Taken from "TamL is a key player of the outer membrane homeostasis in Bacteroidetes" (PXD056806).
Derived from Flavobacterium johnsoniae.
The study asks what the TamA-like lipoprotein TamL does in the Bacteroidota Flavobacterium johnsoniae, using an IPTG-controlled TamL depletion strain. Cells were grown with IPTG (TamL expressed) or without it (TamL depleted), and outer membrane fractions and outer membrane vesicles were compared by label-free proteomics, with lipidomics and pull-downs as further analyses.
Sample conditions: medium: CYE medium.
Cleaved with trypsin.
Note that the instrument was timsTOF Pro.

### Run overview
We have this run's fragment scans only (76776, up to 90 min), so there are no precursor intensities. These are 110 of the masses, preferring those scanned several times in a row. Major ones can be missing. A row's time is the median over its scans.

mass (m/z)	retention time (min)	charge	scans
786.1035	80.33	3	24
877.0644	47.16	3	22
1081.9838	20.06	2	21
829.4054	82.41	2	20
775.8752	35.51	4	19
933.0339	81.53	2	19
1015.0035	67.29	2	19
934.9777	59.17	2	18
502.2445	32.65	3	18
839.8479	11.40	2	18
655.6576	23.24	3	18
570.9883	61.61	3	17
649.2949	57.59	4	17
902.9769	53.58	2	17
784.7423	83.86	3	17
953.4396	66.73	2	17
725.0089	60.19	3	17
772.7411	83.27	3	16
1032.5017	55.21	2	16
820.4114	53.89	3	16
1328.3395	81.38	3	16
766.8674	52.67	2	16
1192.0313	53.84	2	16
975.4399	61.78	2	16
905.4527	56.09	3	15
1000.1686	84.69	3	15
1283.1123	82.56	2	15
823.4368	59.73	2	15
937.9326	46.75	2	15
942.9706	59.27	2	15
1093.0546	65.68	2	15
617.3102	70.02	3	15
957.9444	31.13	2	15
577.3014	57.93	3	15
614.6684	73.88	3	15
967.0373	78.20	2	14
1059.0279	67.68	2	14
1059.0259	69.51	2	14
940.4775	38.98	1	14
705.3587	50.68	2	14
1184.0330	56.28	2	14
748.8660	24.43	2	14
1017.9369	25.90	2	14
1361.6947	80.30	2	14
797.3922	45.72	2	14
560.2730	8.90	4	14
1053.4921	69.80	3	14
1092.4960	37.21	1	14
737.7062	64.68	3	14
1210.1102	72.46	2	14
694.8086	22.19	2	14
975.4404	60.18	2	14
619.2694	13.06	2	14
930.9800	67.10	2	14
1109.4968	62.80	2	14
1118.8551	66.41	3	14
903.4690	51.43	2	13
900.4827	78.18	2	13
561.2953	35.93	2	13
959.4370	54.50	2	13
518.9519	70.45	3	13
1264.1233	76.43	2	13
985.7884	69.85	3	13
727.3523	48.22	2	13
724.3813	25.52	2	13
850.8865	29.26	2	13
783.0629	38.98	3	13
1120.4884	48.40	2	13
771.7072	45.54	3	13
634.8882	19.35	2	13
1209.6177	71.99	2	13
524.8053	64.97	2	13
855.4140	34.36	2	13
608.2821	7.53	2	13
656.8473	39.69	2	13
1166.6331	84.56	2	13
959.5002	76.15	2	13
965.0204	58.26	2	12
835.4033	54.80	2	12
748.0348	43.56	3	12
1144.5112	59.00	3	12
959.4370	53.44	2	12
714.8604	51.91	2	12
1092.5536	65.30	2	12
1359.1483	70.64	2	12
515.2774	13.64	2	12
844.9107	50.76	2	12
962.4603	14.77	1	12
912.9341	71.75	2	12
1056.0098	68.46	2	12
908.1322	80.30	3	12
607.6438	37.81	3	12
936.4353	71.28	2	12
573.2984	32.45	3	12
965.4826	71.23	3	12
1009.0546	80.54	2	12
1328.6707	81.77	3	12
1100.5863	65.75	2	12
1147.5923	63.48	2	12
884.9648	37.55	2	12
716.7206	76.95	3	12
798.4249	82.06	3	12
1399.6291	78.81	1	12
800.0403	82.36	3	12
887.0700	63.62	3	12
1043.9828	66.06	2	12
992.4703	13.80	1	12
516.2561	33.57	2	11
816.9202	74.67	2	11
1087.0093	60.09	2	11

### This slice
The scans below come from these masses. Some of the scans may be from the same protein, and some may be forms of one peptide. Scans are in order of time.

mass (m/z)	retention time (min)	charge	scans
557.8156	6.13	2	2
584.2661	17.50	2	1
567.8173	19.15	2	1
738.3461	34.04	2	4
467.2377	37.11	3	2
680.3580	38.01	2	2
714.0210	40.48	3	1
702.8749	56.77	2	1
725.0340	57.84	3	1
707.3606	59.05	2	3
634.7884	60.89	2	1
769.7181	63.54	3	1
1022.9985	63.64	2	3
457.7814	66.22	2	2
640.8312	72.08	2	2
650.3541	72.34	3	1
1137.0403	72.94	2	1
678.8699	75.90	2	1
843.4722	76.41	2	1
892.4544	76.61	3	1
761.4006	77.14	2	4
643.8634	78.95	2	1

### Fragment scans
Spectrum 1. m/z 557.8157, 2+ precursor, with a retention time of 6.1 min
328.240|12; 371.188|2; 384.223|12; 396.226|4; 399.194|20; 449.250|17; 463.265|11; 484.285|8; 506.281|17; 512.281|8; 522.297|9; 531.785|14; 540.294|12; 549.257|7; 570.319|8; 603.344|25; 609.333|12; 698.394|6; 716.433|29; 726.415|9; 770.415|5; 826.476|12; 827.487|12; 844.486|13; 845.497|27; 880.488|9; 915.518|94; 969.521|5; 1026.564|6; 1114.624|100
Candidates, best first:
#1 AQAQLAADKAK 99%
Identified fragments:
mz,ion
603.344,y6
716.433,y7
844.486,y8
915.518,y9
522.297,y10++
399.194,b4
512.281,b5
449.250,b9++
826.476,y8-H2O
1026.564,y10-NH3
484.285,a5
1114.624,precursor
384.223,internal AQLA
827.487,y8-H2O iso1

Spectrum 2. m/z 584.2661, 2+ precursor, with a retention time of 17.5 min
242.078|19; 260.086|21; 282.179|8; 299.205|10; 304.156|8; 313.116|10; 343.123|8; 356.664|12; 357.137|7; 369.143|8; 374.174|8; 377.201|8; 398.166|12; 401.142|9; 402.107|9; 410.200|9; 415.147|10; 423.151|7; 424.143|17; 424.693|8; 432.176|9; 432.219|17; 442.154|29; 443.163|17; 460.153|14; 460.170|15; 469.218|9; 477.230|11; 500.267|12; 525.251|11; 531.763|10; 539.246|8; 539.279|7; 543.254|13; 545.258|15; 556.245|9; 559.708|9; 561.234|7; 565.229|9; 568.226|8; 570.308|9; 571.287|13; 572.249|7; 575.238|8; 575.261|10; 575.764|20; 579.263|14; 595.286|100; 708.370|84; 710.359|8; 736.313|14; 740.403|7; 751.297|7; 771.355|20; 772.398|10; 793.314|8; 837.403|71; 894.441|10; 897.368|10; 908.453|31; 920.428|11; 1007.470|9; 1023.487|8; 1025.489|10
Candidates, best first:
#1 GSDAEIYQER 99%
Identified fragments:
mz,ion
304.156,y2
432.219,y3
595.286,y4
708.370,y5
837.403,y6
908.453,y7
1023.487,y8
260.086,b3
460.170,b5
736.313,b7
410.200,y6-H2O++
242.078,b3-H2O
313.116,b4-H2O
442.154,b5-H2O
432.176,a5
575.261,precursor-H2O++
575.764,precursor-NH3++

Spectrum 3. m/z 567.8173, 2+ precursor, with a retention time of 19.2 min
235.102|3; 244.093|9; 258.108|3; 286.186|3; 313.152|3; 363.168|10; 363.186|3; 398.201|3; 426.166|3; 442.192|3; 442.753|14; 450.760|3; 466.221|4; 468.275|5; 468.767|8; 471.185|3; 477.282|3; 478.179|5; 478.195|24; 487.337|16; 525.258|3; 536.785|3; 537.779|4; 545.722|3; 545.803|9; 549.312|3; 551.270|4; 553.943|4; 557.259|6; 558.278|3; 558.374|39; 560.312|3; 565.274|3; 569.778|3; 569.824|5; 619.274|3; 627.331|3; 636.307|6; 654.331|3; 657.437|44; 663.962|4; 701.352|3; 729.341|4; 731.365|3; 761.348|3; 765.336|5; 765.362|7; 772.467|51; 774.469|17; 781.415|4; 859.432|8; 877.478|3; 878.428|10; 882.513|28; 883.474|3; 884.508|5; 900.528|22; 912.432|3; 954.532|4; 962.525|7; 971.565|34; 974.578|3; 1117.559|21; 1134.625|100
Candidates, best first:
#1 YAQDVAALKR 99%
Identified fragments:
mz,ion
487.337,y4
558.374,y5
657.437,y6
772.467,y7
900.528,y8
971.565,y9
363.168,b3
478.195,b4
286.186,y2-NH3
882.513,y8-H2O
954.532,y9-NH3
477.282,y9-H2O++
1134.625,precursor
244.093,internal QD

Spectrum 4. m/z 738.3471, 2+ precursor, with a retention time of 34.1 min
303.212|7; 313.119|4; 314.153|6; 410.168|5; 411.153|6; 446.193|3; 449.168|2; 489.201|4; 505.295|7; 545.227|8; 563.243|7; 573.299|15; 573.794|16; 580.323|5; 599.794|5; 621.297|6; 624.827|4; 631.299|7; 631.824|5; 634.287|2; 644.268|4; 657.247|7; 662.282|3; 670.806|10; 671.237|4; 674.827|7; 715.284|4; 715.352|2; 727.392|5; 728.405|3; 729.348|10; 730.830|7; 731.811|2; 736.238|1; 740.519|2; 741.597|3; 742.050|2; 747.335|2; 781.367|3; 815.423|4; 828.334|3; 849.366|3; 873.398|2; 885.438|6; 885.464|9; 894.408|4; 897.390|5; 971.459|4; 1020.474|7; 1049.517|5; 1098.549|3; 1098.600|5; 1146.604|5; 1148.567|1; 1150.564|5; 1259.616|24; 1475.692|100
Candidates, best first:
#1 ESNPYASFYNKR 99%
Identified fragments:
mz,ion
303.212,y2
580.323,y4
727.392,y5
885.464,y7
573.299,y9++
1259.616,y10
662.282,b6
313.119,b3-H2O
410.168,b4-H2O
411.153,b4-NH3
644.268,b6-H2O
634.287,a6
729.348,precursor-H2O++
1475.692,precursor

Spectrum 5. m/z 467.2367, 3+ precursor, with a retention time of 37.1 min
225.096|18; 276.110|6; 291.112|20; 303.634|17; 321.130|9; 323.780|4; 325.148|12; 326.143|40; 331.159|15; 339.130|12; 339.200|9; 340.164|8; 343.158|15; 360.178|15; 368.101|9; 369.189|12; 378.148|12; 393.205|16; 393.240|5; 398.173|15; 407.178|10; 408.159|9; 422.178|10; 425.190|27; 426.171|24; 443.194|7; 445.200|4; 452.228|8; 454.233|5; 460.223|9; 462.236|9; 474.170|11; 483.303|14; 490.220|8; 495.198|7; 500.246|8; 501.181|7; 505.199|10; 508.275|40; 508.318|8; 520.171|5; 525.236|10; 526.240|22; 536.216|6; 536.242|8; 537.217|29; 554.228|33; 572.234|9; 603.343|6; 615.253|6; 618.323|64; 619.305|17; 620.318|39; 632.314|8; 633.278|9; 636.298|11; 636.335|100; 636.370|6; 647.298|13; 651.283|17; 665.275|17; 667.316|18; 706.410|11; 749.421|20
Candidates, best first:
#1 SNHSQPIQDVFK 90%
Identified fragments:
mz,ion
508.275,y4
636.335,y5
749.421,y6
426.171,b4
554.228,b5
651.283,b6
326.143,b6++
618.323,y5-H2O
619.305,y5-NH3
321.130,b3-H2O
408.159,b4-H2O
536.216,b5-H2O
633.278,b6-H2O
526.240,a5
339.200,internal QPI
343.158,internal QDV

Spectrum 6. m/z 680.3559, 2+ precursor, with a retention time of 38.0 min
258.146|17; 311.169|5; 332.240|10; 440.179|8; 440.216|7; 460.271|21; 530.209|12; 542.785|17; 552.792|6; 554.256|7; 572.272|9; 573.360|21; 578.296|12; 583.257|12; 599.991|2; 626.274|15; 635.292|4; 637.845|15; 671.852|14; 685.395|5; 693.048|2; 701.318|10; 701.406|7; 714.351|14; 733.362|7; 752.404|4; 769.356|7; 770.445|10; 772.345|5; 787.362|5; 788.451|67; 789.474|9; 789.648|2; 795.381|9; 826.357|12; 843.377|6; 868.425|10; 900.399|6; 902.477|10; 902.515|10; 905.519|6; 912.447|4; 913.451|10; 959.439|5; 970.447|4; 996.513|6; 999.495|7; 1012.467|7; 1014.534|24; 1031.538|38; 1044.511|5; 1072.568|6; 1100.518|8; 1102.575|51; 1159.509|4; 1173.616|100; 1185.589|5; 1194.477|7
Candidates, best first:
#1 SVAAENSQLEALK 99%
Identified fragments:
mz,ion
460.271,y4
573.360,y5
701.406,y6
788.451,y7
902.477,y8
1031.538,y9
1102.575,y10
1173.616,y11
258.146,b3
572.272,b6
787.362,b8
1100.518,b11
770.445,y7-H2O
542.785,y10-H2O++
578.296,y11-H2O++
311.169,b4-H2O
440.216,b5-H2O
554.256,b6-H2O
769.356,b8-H2O
1012.467,b10-NH3
671.852,precursor-NH3++

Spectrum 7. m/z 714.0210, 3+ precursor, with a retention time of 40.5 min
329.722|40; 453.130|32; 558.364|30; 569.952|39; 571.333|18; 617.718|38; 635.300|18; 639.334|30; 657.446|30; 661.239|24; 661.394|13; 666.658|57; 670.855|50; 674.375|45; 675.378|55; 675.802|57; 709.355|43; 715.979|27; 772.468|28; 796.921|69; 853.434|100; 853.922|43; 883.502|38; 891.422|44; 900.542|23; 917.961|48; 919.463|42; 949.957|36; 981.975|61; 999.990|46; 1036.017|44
Against scan 3, this peptide measures about 1005.42 Da heavier. The peaks in common include scan 3's y5, y6, y7 and y8.
Candidates, best first:
#1 AAYENDEGRYAQDVAALKR 90%
Identified fragments:
mz,ion
558.364,y5
657.446,y6
772.468,y7
900.542,y8
674.375,y12++
853.434,y15++
917.961,y16++
666.658,y17+++
883.502,y8-NH3
675.802,b12-H2O++

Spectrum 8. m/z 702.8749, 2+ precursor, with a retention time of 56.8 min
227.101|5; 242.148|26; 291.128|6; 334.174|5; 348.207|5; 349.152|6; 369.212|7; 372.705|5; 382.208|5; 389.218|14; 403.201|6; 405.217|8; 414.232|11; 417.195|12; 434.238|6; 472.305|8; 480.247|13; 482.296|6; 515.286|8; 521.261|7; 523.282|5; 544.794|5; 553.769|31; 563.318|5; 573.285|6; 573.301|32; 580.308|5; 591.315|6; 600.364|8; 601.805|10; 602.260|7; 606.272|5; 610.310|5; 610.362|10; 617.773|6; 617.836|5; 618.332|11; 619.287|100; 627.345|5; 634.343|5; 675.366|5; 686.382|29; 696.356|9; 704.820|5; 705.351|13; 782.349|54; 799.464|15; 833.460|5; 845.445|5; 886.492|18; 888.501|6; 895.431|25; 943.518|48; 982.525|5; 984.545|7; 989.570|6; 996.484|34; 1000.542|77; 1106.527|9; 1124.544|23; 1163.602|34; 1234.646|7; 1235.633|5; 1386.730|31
Candidates, best first:
#1 GLAYGGSLIRPEAT 99%
Identified fragments:
mz,ion
417.195,y4
573.301,y5
686.382,y6
799.464,y7
886.492,y8
943.518,y9
1000.542,y10
1163.602,y11
1234.646,y12
617.836,y12++
242.148,b3
405.217,b4
982.525,y10-H2O
634.343,b13-H2O++
349.152,internal AYGG

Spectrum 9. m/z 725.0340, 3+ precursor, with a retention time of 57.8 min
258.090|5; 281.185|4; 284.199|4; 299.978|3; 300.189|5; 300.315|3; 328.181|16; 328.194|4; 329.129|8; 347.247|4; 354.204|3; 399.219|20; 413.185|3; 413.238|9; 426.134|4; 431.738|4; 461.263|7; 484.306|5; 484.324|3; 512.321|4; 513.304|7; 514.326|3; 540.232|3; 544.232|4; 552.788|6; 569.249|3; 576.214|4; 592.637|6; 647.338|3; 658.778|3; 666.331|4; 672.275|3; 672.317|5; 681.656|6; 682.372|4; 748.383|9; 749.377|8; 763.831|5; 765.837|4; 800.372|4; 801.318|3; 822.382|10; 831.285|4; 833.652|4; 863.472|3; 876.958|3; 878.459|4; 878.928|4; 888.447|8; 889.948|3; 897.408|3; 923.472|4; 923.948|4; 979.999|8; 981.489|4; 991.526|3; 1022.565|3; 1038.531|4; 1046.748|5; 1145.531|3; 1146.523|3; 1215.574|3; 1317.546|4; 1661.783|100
Candidates, best first:
#1 VDIAIPC[Carbamidomethyl]ATQNELTGEDAKK 90%
Identified fragments:
mz,ion
461.263,y4
647.338,y6
748.383,y7
552.788,y10++
1661.783,y15
923.472,y17++
979.999,y18++
328.181,b3
399.219,b4
1215.574,y11-NH3
822.382,y15-H2O++
878.928,y16-H2O++
300.189,a3
258.090,internal PC[Carbamidomethyl]
329.129,internal PC[Carbamidomethyl]A
413.238,internal DIAI
672.275,internal PC[Carbamidomethyl]ATQN

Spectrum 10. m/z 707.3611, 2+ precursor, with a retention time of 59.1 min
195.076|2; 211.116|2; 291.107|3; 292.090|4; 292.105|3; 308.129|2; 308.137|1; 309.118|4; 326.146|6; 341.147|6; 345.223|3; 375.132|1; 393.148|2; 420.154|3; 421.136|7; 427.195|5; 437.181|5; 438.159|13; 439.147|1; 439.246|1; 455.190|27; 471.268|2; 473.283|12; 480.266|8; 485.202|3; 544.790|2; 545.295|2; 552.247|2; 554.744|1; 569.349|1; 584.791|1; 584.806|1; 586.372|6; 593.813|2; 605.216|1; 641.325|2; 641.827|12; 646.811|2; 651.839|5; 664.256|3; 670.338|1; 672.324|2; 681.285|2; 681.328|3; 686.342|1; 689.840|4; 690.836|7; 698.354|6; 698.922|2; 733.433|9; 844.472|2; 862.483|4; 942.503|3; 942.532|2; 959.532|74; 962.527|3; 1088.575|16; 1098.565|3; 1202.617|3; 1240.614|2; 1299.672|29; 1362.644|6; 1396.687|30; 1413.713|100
Candidates, best first:
#1 NPNEPEFLQAVR 99%
Identified fragments:
mz,ion
345.223,y3
473.283,y4
586.372,y5
733.433,y6
862.483,y7
959.532,y8
480.266,y8++
1088.575,y9
544.790,y9++
1202.617,y10
1299.672,y11
326.146,b3
455.190,b4
552.247,b5
681.285,b6
844.472,y7-H2O
942.503,y8-NH3
471.268,y8-H2O++
641.827,y11-NH3++
195.076,b2-NH3
308.137,b3-H2O
309.118,b3-NH3
437.181,b4-H2O
438.159,b4-NH3
664.256,b6-NH3
427.195,a4
698.354,precursor-H2O++
1413.713,precursor
341.147,internal PNE
545.295,y9++ iso1

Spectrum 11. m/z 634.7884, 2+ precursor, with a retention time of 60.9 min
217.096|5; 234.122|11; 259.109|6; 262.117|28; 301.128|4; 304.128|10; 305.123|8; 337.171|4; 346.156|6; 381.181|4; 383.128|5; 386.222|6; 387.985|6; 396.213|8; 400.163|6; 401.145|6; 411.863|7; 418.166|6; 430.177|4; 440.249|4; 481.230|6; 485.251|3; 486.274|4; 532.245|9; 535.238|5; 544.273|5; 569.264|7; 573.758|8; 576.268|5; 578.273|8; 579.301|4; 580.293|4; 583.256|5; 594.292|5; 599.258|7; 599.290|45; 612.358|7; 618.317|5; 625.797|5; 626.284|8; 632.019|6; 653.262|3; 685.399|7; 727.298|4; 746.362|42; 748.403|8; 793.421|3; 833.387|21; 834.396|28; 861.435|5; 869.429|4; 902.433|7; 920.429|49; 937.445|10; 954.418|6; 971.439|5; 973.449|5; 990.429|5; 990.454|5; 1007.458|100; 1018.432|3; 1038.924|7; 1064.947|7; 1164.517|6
Candidates, best first:
#1 NFSSSFGGFYR 99%
Identified fragments:
mz,ion
485.251,y3
599.290,y5
746.362,y6
833.387,y7
920.429,y8
1007.458,y9
262.117,b2
727.298,b7
902.433,y8-H2O
990.429,y9-NH3
569.264,y10-NH3++
418.166,b4-H2O
653.262,b6-NH3
234.122,a2
626.284,precursor-NH3++

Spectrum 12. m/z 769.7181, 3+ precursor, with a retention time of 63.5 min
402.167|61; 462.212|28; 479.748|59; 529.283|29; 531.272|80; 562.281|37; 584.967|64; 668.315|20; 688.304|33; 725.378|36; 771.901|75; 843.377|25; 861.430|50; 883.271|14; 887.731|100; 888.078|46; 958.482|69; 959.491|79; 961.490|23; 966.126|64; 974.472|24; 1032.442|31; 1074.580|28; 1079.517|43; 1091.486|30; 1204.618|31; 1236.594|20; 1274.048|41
Candidates, best first:
#1 KTETADFNSIEIPEVAETNAK 90%
Identified fragments:
mz,ion
562.281,y5
861.430,y8
958.482,y9
479.748,y9++
531.272,b5
1236.594,b11
959.491,y9 iso1

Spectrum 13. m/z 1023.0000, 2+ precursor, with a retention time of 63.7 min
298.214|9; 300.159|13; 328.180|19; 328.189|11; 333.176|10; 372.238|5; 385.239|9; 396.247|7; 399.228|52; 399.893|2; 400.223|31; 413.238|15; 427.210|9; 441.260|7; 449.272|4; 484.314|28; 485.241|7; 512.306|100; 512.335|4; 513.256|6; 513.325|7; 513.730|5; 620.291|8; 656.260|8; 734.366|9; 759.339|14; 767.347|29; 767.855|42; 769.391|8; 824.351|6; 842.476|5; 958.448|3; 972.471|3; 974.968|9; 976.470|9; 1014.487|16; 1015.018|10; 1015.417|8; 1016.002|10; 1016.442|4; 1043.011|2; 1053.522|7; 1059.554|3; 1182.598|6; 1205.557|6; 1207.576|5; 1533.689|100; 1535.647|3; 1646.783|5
Relative to scan 9, the neutral mass is about 128.09 Da lighter. Shared peaks include that scan's b3 and b4. Moved by the same mass: that scan's y4 to 333.176 (y3 here), y7 to 620.291 (y6 here), y15 to 1533.689 (y14 here).
Candidates, best first:
#1 VDIAIPC[Carbamidomethyl]ATQNELTGEDAK 90%
Identified fragments:
mz,ion
333.176,y3
620.291,y6
976.470,y9
1205.557,y11
1533.689,y14
767.347,y14++
1646.783,y15
328.189,b3
399.228,b4
512.306,b5
769.391,b7
958.448,y9-H2O
484.314,a5
1014.487,precursor-NH3++
298.214,internal IAI
300.159,internal DIA
413.238,internal DIAI
485.241,internal QNEL
767.855,y14++ iso1

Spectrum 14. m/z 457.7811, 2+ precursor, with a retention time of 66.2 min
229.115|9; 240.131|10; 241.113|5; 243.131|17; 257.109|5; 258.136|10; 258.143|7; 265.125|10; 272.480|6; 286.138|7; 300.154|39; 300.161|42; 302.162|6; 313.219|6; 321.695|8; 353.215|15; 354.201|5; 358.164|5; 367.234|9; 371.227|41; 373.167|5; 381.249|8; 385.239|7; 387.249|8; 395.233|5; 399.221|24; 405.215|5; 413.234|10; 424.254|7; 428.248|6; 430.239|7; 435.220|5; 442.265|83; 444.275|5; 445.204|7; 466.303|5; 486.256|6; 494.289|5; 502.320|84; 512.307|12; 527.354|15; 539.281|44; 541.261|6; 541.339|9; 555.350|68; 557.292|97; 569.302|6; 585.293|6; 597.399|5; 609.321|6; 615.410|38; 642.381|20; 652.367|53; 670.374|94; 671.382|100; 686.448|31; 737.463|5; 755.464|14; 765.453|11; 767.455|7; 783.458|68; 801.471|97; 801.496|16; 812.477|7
Candidates, best first: unidentified

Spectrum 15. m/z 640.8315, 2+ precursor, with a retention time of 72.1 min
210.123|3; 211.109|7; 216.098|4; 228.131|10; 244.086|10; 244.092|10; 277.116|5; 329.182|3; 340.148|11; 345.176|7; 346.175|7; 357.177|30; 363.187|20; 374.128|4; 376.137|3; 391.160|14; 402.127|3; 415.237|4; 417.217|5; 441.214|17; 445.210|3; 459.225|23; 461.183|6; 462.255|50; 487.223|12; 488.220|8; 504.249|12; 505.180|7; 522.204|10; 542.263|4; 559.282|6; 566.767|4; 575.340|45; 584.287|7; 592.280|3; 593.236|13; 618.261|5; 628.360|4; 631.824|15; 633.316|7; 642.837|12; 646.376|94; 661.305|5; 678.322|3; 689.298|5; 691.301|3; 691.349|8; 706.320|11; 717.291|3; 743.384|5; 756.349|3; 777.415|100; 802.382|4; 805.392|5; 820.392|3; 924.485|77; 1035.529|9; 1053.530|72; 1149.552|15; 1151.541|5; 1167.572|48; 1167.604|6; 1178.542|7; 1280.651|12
Candidates, best first:
#1 INEFMALVESK 99%
Identified fragments:
mz,ion
363.187,y3
462.255,y4
575.340,y5
646.376,y6
777.415,y7
924.485,y8
1053.530,y9
1167.572,y10
584.287,y10++
228.131,b2
357.177,b3
504.249,b4
706.320,b6
345.176,y3-H2O
628.360,y6-H2O
1149.552,y10-H2O
210.123,b2-H2O
211.109,b2-NH3
340.148,b3-NH3
487.223,b4-NH3
618.261,b5-NH3
689.298,b6-NH3
802.382,b7-NH3
329.182,a3
631.824,precursor-H2O++
1280.651,precursor
216.098,internal NE-CO
244.092,internal NE
277.116,internal EF
391.160,internal NEF
415.237,internal MALV
522.204,internal NEFM

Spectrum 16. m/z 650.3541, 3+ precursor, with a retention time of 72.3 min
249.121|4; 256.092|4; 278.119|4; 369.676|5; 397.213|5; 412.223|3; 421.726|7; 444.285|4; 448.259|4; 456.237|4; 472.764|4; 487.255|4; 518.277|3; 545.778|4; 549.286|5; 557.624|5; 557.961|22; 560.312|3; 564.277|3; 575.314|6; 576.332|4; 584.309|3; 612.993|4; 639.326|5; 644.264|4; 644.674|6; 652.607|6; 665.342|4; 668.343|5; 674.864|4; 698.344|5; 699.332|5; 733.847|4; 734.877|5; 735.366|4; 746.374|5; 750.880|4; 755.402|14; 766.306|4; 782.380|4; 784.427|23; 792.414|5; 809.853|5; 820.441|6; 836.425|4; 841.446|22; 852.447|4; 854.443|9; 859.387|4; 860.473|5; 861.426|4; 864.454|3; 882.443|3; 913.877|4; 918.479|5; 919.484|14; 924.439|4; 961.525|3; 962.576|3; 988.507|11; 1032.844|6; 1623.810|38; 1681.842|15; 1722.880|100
Candidates, best first:
#1 LLVDYKQTFGPYLTYK 99%
Identified fragments:
mz,ion
784.427,y6
841.446,y7
988.507,y8
1623.810,y13
1722.880,y14
918.479,y15++
860.473,b7
961.525,b8
820.441,b14++
412.223,y7-H2O++
746.374,y12-NH3++
472.764,b8-NH3++
644.674,precursor-NH3+++

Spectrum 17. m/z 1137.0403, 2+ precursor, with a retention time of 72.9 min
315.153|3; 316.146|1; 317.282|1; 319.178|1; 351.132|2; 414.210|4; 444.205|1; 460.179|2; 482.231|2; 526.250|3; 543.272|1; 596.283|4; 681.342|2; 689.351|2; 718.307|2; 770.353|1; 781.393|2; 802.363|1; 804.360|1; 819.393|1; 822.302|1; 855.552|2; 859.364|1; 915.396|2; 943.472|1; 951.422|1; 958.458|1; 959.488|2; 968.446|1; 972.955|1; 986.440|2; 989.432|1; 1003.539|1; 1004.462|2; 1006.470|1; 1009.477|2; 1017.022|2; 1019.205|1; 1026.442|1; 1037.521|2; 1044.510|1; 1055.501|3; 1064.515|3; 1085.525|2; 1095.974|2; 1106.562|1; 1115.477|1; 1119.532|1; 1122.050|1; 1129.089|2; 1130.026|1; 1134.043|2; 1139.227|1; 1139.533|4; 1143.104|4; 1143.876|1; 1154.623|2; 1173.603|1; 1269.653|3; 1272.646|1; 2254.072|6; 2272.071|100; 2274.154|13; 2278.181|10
Candidates, best first:
#1 QWVQFEN[Deamidated]APQTYLANYSGR 70%
#2 QWVQFENAPQTYLANYSGR via the M+1 peak 10%
#3 QWVQ[Deamidated]FENAPQTYLANYSGR 5%
Identified fragments under the best match:
mz,ion
319.178,y3
482.231,y4
596.283,y5
943.472,y8
1044.510,y9
1269.653,y11
315.153,b2
414.210,b3
689.351,b5
1004.462,b8
1064.515,y18-NH3++
915.396,b7-H2O
986.440,b8-H2O

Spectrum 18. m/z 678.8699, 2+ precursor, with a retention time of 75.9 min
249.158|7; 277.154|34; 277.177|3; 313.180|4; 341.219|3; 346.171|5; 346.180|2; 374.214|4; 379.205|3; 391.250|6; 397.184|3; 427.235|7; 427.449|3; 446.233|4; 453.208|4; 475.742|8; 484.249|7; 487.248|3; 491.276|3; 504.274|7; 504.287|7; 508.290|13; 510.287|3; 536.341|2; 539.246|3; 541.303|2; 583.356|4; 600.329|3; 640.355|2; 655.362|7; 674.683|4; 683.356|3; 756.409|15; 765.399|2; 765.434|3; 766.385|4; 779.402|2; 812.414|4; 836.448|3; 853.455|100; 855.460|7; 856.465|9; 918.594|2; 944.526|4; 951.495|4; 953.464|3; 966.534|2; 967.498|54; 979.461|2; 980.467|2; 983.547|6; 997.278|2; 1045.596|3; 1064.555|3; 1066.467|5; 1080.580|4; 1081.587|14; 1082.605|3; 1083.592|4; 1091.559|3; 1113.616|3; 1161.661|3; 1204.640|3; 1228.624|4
Candidates, best first:
#1 YLINPTFSFVR 99%
Identified fragments:
mz,ion
508.290,y4
655.362,y5
756.409,y6
853.455,y7
427.235,y7++
967.498,y8
484.249,y8++
1080.580,y9
277.154,b2
504.287,b4
475.742,y8-NH3++
487.248,b4-NH3
249.158,a2
341.219,internal LIN

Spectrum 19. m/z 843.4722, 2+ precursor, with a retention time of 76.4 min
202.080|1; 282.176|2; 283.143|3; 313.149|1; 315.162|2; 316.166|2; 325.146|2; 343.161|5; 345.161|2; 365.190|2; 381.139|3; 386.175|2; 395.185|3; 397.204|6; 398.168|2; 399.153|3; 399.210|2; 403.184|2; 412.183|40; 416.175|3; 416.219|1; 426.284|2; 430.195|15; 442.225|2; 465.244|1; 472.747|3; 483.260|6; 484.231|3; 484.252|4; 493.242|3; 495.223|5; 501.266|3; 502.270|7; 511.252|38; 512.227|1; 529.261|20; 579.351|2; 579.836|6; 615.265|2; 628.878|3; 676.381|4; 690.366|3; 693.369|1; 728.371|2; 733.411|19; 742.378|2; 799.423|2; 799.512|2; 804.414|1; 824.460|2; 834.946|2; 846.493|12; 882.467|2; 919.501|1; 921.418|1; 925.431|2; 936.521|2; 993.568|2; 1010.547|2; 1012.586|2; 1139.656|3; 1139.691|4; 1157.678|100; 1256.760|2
Candidates, best first:
#1 DLNSVPTLLGTTDVIK 90%
Identified fragments:
mz,ion
676.381,y6
733.411,y7
846.493,y8
1157.678,y11
579.351,y11++
1256.760,y12
628.878,y12++
343.161,b3
430.195,b4
529.261,b5
1010.547,b10
1139.656,y11-H2O
325.146,b3-H2O
412.183,b4-H2O
511.252,b5-H2O
512.227,b5-NH3
936.521,b9-NH3
315.162,a3
501.266,a5
834.946,precursor-NH3++
202.080,internal NS

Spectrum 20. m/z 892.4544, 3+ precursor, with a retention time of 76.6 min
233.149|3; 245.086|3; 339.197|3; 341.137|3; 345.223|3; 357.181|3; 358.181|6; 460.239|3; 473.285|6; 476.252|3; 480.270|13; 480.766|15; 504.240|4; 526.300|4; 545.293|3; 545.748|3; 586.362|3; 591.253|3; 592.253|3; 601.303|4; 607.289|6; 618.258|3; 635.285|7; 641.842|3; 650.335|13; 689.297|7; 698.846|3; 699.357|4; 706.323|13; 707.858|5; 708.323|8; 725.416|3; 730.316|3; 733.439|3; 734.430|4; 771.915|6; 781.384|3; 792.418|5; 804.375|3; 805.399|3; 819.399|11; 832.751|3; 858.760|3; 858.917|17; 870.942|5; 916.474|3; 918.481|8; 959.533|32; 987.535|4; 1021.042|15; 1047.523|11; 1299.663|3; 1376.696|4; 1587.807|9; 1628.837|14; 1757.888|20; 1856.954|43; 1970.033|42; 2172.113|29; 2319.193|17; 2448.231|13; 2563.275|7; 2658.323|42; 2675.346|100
Compared with scan 10, the neutral mass is about 1261.63 Da heavier. The peaks in common include scan 10's y3, y4, y5, y6, y8, y8++ and y11. Shifted by that mass: that scan's b3 to 1587.807 (b14 here).
Candidates, best first:
#1 INEFMALVESKNPNEPEFLQAVR 99%
Identified fragments:
mz,ion
345.223,y3
473.285,y4
586.362,y5
733.439,y6
959.533,y8
480.270,y8++
1299.663,y11
650.335,y11++
1628.837,y14
1757.888,y15
1856.954,y16
1970.033,y17
1021.042,y18++
2172.113,y19
2319.193,y20
2448.231,y21
357.181,b3
504.240,b4
635.285,b5
706.323,b6
819.399,b7
918.481,b8
1047.523,b9
1376.696,b12
1587.807,b14
858.917,b15++
698.846,y12-NH3++
870.942,y15-NH3++
618.258,b5-NH3
689.297,b6-NH3
476.252,a4
607.289,a5
2675.346,precursor

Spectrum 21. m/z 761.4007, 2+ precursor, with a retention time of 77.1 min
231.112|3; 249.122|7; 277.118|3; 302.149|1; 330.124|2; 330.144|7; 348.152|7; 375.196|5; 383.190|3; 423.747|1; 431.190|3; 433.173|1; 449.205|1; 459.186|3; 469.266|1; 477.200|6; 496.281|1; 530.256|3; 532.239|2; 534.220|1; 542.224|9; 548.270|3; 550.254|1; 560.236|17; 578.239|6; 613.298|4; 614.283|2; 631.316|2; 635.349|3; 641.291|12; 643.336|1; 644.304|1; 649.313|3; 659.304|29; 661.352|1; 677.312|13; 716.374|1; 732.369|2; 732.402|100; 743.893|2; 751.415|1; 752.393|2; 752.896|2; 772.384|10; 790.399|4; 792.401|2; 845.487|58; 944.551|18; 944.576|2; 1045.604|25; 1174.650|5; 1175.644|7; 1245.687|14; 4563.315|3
Candidates, best first:
#1 EFAETVIPFIAER 99%
Identified fragments:
mz,ion
375.196,y3
635.349,y5
732.402,y6
845.487,y7
944.551,y8
1045.604,y9
1174.650,y10
1245.687,y11
277.118,b2
348.152,b3
477.200,b4
578.239,b5
677.312,b6
790.399,b7
330.144,b3-H2O
459.186,b4-H2O
560.236,b5-H2O
659.304,b6-H2O
772.384,b7-H2O
249.122,a2
449.205,a4
649.313,a6
752.393,precursor-H2O++
752.896,precursor-NH3++
1175.644,y10 iso1

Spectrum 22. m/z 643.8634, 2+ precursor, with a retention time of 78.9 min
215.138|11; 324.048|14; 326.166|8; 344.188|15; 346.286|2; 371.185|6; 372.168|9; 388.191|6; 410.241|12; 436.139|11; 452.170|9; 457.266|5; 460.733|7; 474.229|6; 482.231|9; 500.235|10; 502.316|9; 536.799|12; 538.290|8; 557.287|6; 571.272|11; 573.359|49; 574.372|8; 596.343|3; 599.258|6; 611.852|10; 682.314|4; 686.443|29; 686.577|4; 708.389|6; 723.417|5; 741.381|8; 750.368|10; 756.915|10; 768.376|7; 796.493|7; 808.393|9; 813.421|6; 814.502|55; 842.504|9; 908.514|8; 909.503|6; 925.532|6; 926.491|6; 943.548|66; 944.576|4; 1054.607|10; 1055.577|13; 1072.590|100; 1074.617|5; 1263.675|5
Candidates, best first:
#1 TLEEQIAELLK 99%
Identified fragments:
mz,ion
502.316,y4
573.359,y5
686.443,y6
814.502,y7
943.548,y8
1072.590,y9
536.799,y9++
215.138,b2
344.188,b3
796.493,y7-H2O
925.532,y8-H2O
1055.577,y9-NH3
326.166,b3-H2O
768.376,b7-NH3
500.235,internal LEEQ

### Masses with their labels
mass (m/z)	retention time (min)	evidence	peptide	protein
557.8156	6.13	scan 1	AQAQLAADKAK	sprD
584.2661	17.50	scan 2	GSDAEIYQER	Amidophosphoribosyltransferase (A0A1M6Q1S5)
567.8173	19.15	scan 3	YAQDVAALKR	sprD
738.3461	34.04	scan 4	ESNPYASFYNKR	sprD
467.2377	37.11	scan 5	SNHSQPIQDVFK	Amidophosphoribosyltransferase (A0A1M6Q1S5)
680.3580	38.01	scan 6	SVAAENSQLEALK	sprD
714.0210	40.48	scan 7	AAYENDEGRYAQDVAALKR	sprD
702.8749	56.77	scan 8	GLAYGGSLIRPEAT	Glutamate dehydrogenase (A0A1M5S3S6)
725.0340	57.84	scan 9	VDIAIPC[Carbamidomethyl]ATQNELTGEDAKK	Glutamate dehydrogenase (A0A1M5S3S6)
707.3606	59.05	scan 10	NPNEPEFLQAVR	Glutamate dehydrogenase (A0A1M5S3S6)
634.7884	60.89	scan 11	NFSSSFGGFYR	TonB-dependent receptor (A5FJ96)
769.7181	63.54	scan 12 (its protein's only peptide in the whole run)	KTETADFNSIEIPEVAETNAK	Lipoprotein (A0A1M5RB19) (rests on one peptide)
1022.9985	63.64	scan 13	VDIAIPC[Carbamidomethyl]ATQNELTGEDAK	Glutamate dehydrogenase (A0A1M5S3S6)
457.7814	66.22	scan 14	unassigned	-
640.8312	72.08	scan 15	INEFMALVESK	Glutamate dehydrogenase (A0A1M5S3S6)
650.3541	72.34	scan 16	LLVDYKQTFGPYLTYK	Alginate export (A0A1M5ILD4)
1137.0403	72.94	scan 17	QWVQFEN[Deamidated]APQTYLANYSGR (modification uncertain)	sprD
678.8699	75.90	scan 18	YLINPTFSFVR	sprD
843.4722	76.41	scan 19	DLNSVPTLLGTTDVIK	TonB-dependent receptor (A5FJ96)
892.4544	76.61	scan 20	INEFMALVESKNPNEPEFLQAVR	Glutamate dehydrogenase (A0A1M5S3S6)
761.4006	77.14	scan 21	EFAETVIPFIAER	Glutamate dehydrogenase (A0A1M5S3S6)
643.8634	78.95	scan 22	TLEEQIAELLK	Uncharacterized protein (A0A1M5G1Z9)

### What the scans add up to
- Scans 1, 3, 4, 6, 7, 17 and 18: 7 peptides of SprD (sprD, A1E5U4). These scans cover residues 44-85, 423-433, 1362-1374 and 1456-1474 of its 1588 residues.
- Scans 2 and 5: 2 peptides of Amidophosphoribosyltransferase (SAMN05444388_101811, A0A1M6Q1S5). These scans cover residues 73-84 and 330-339 of its 632 residues.
- Scans 8, 9, 10, 13, 15, 20 and 21: 7 peptides of Glutamate dehydrogenase (SAMN05444388_109106, A0A1M5S3S6). These scans cover residues 5-40, 196-209 and 314-333 of its 447 residues.
- Scans 11 and 19: 2 peptides of TonB-dependent receptor (Fjoh_1696, A5FJ96). These scans cover residues 131-146 and 540-550 of its 756 residues.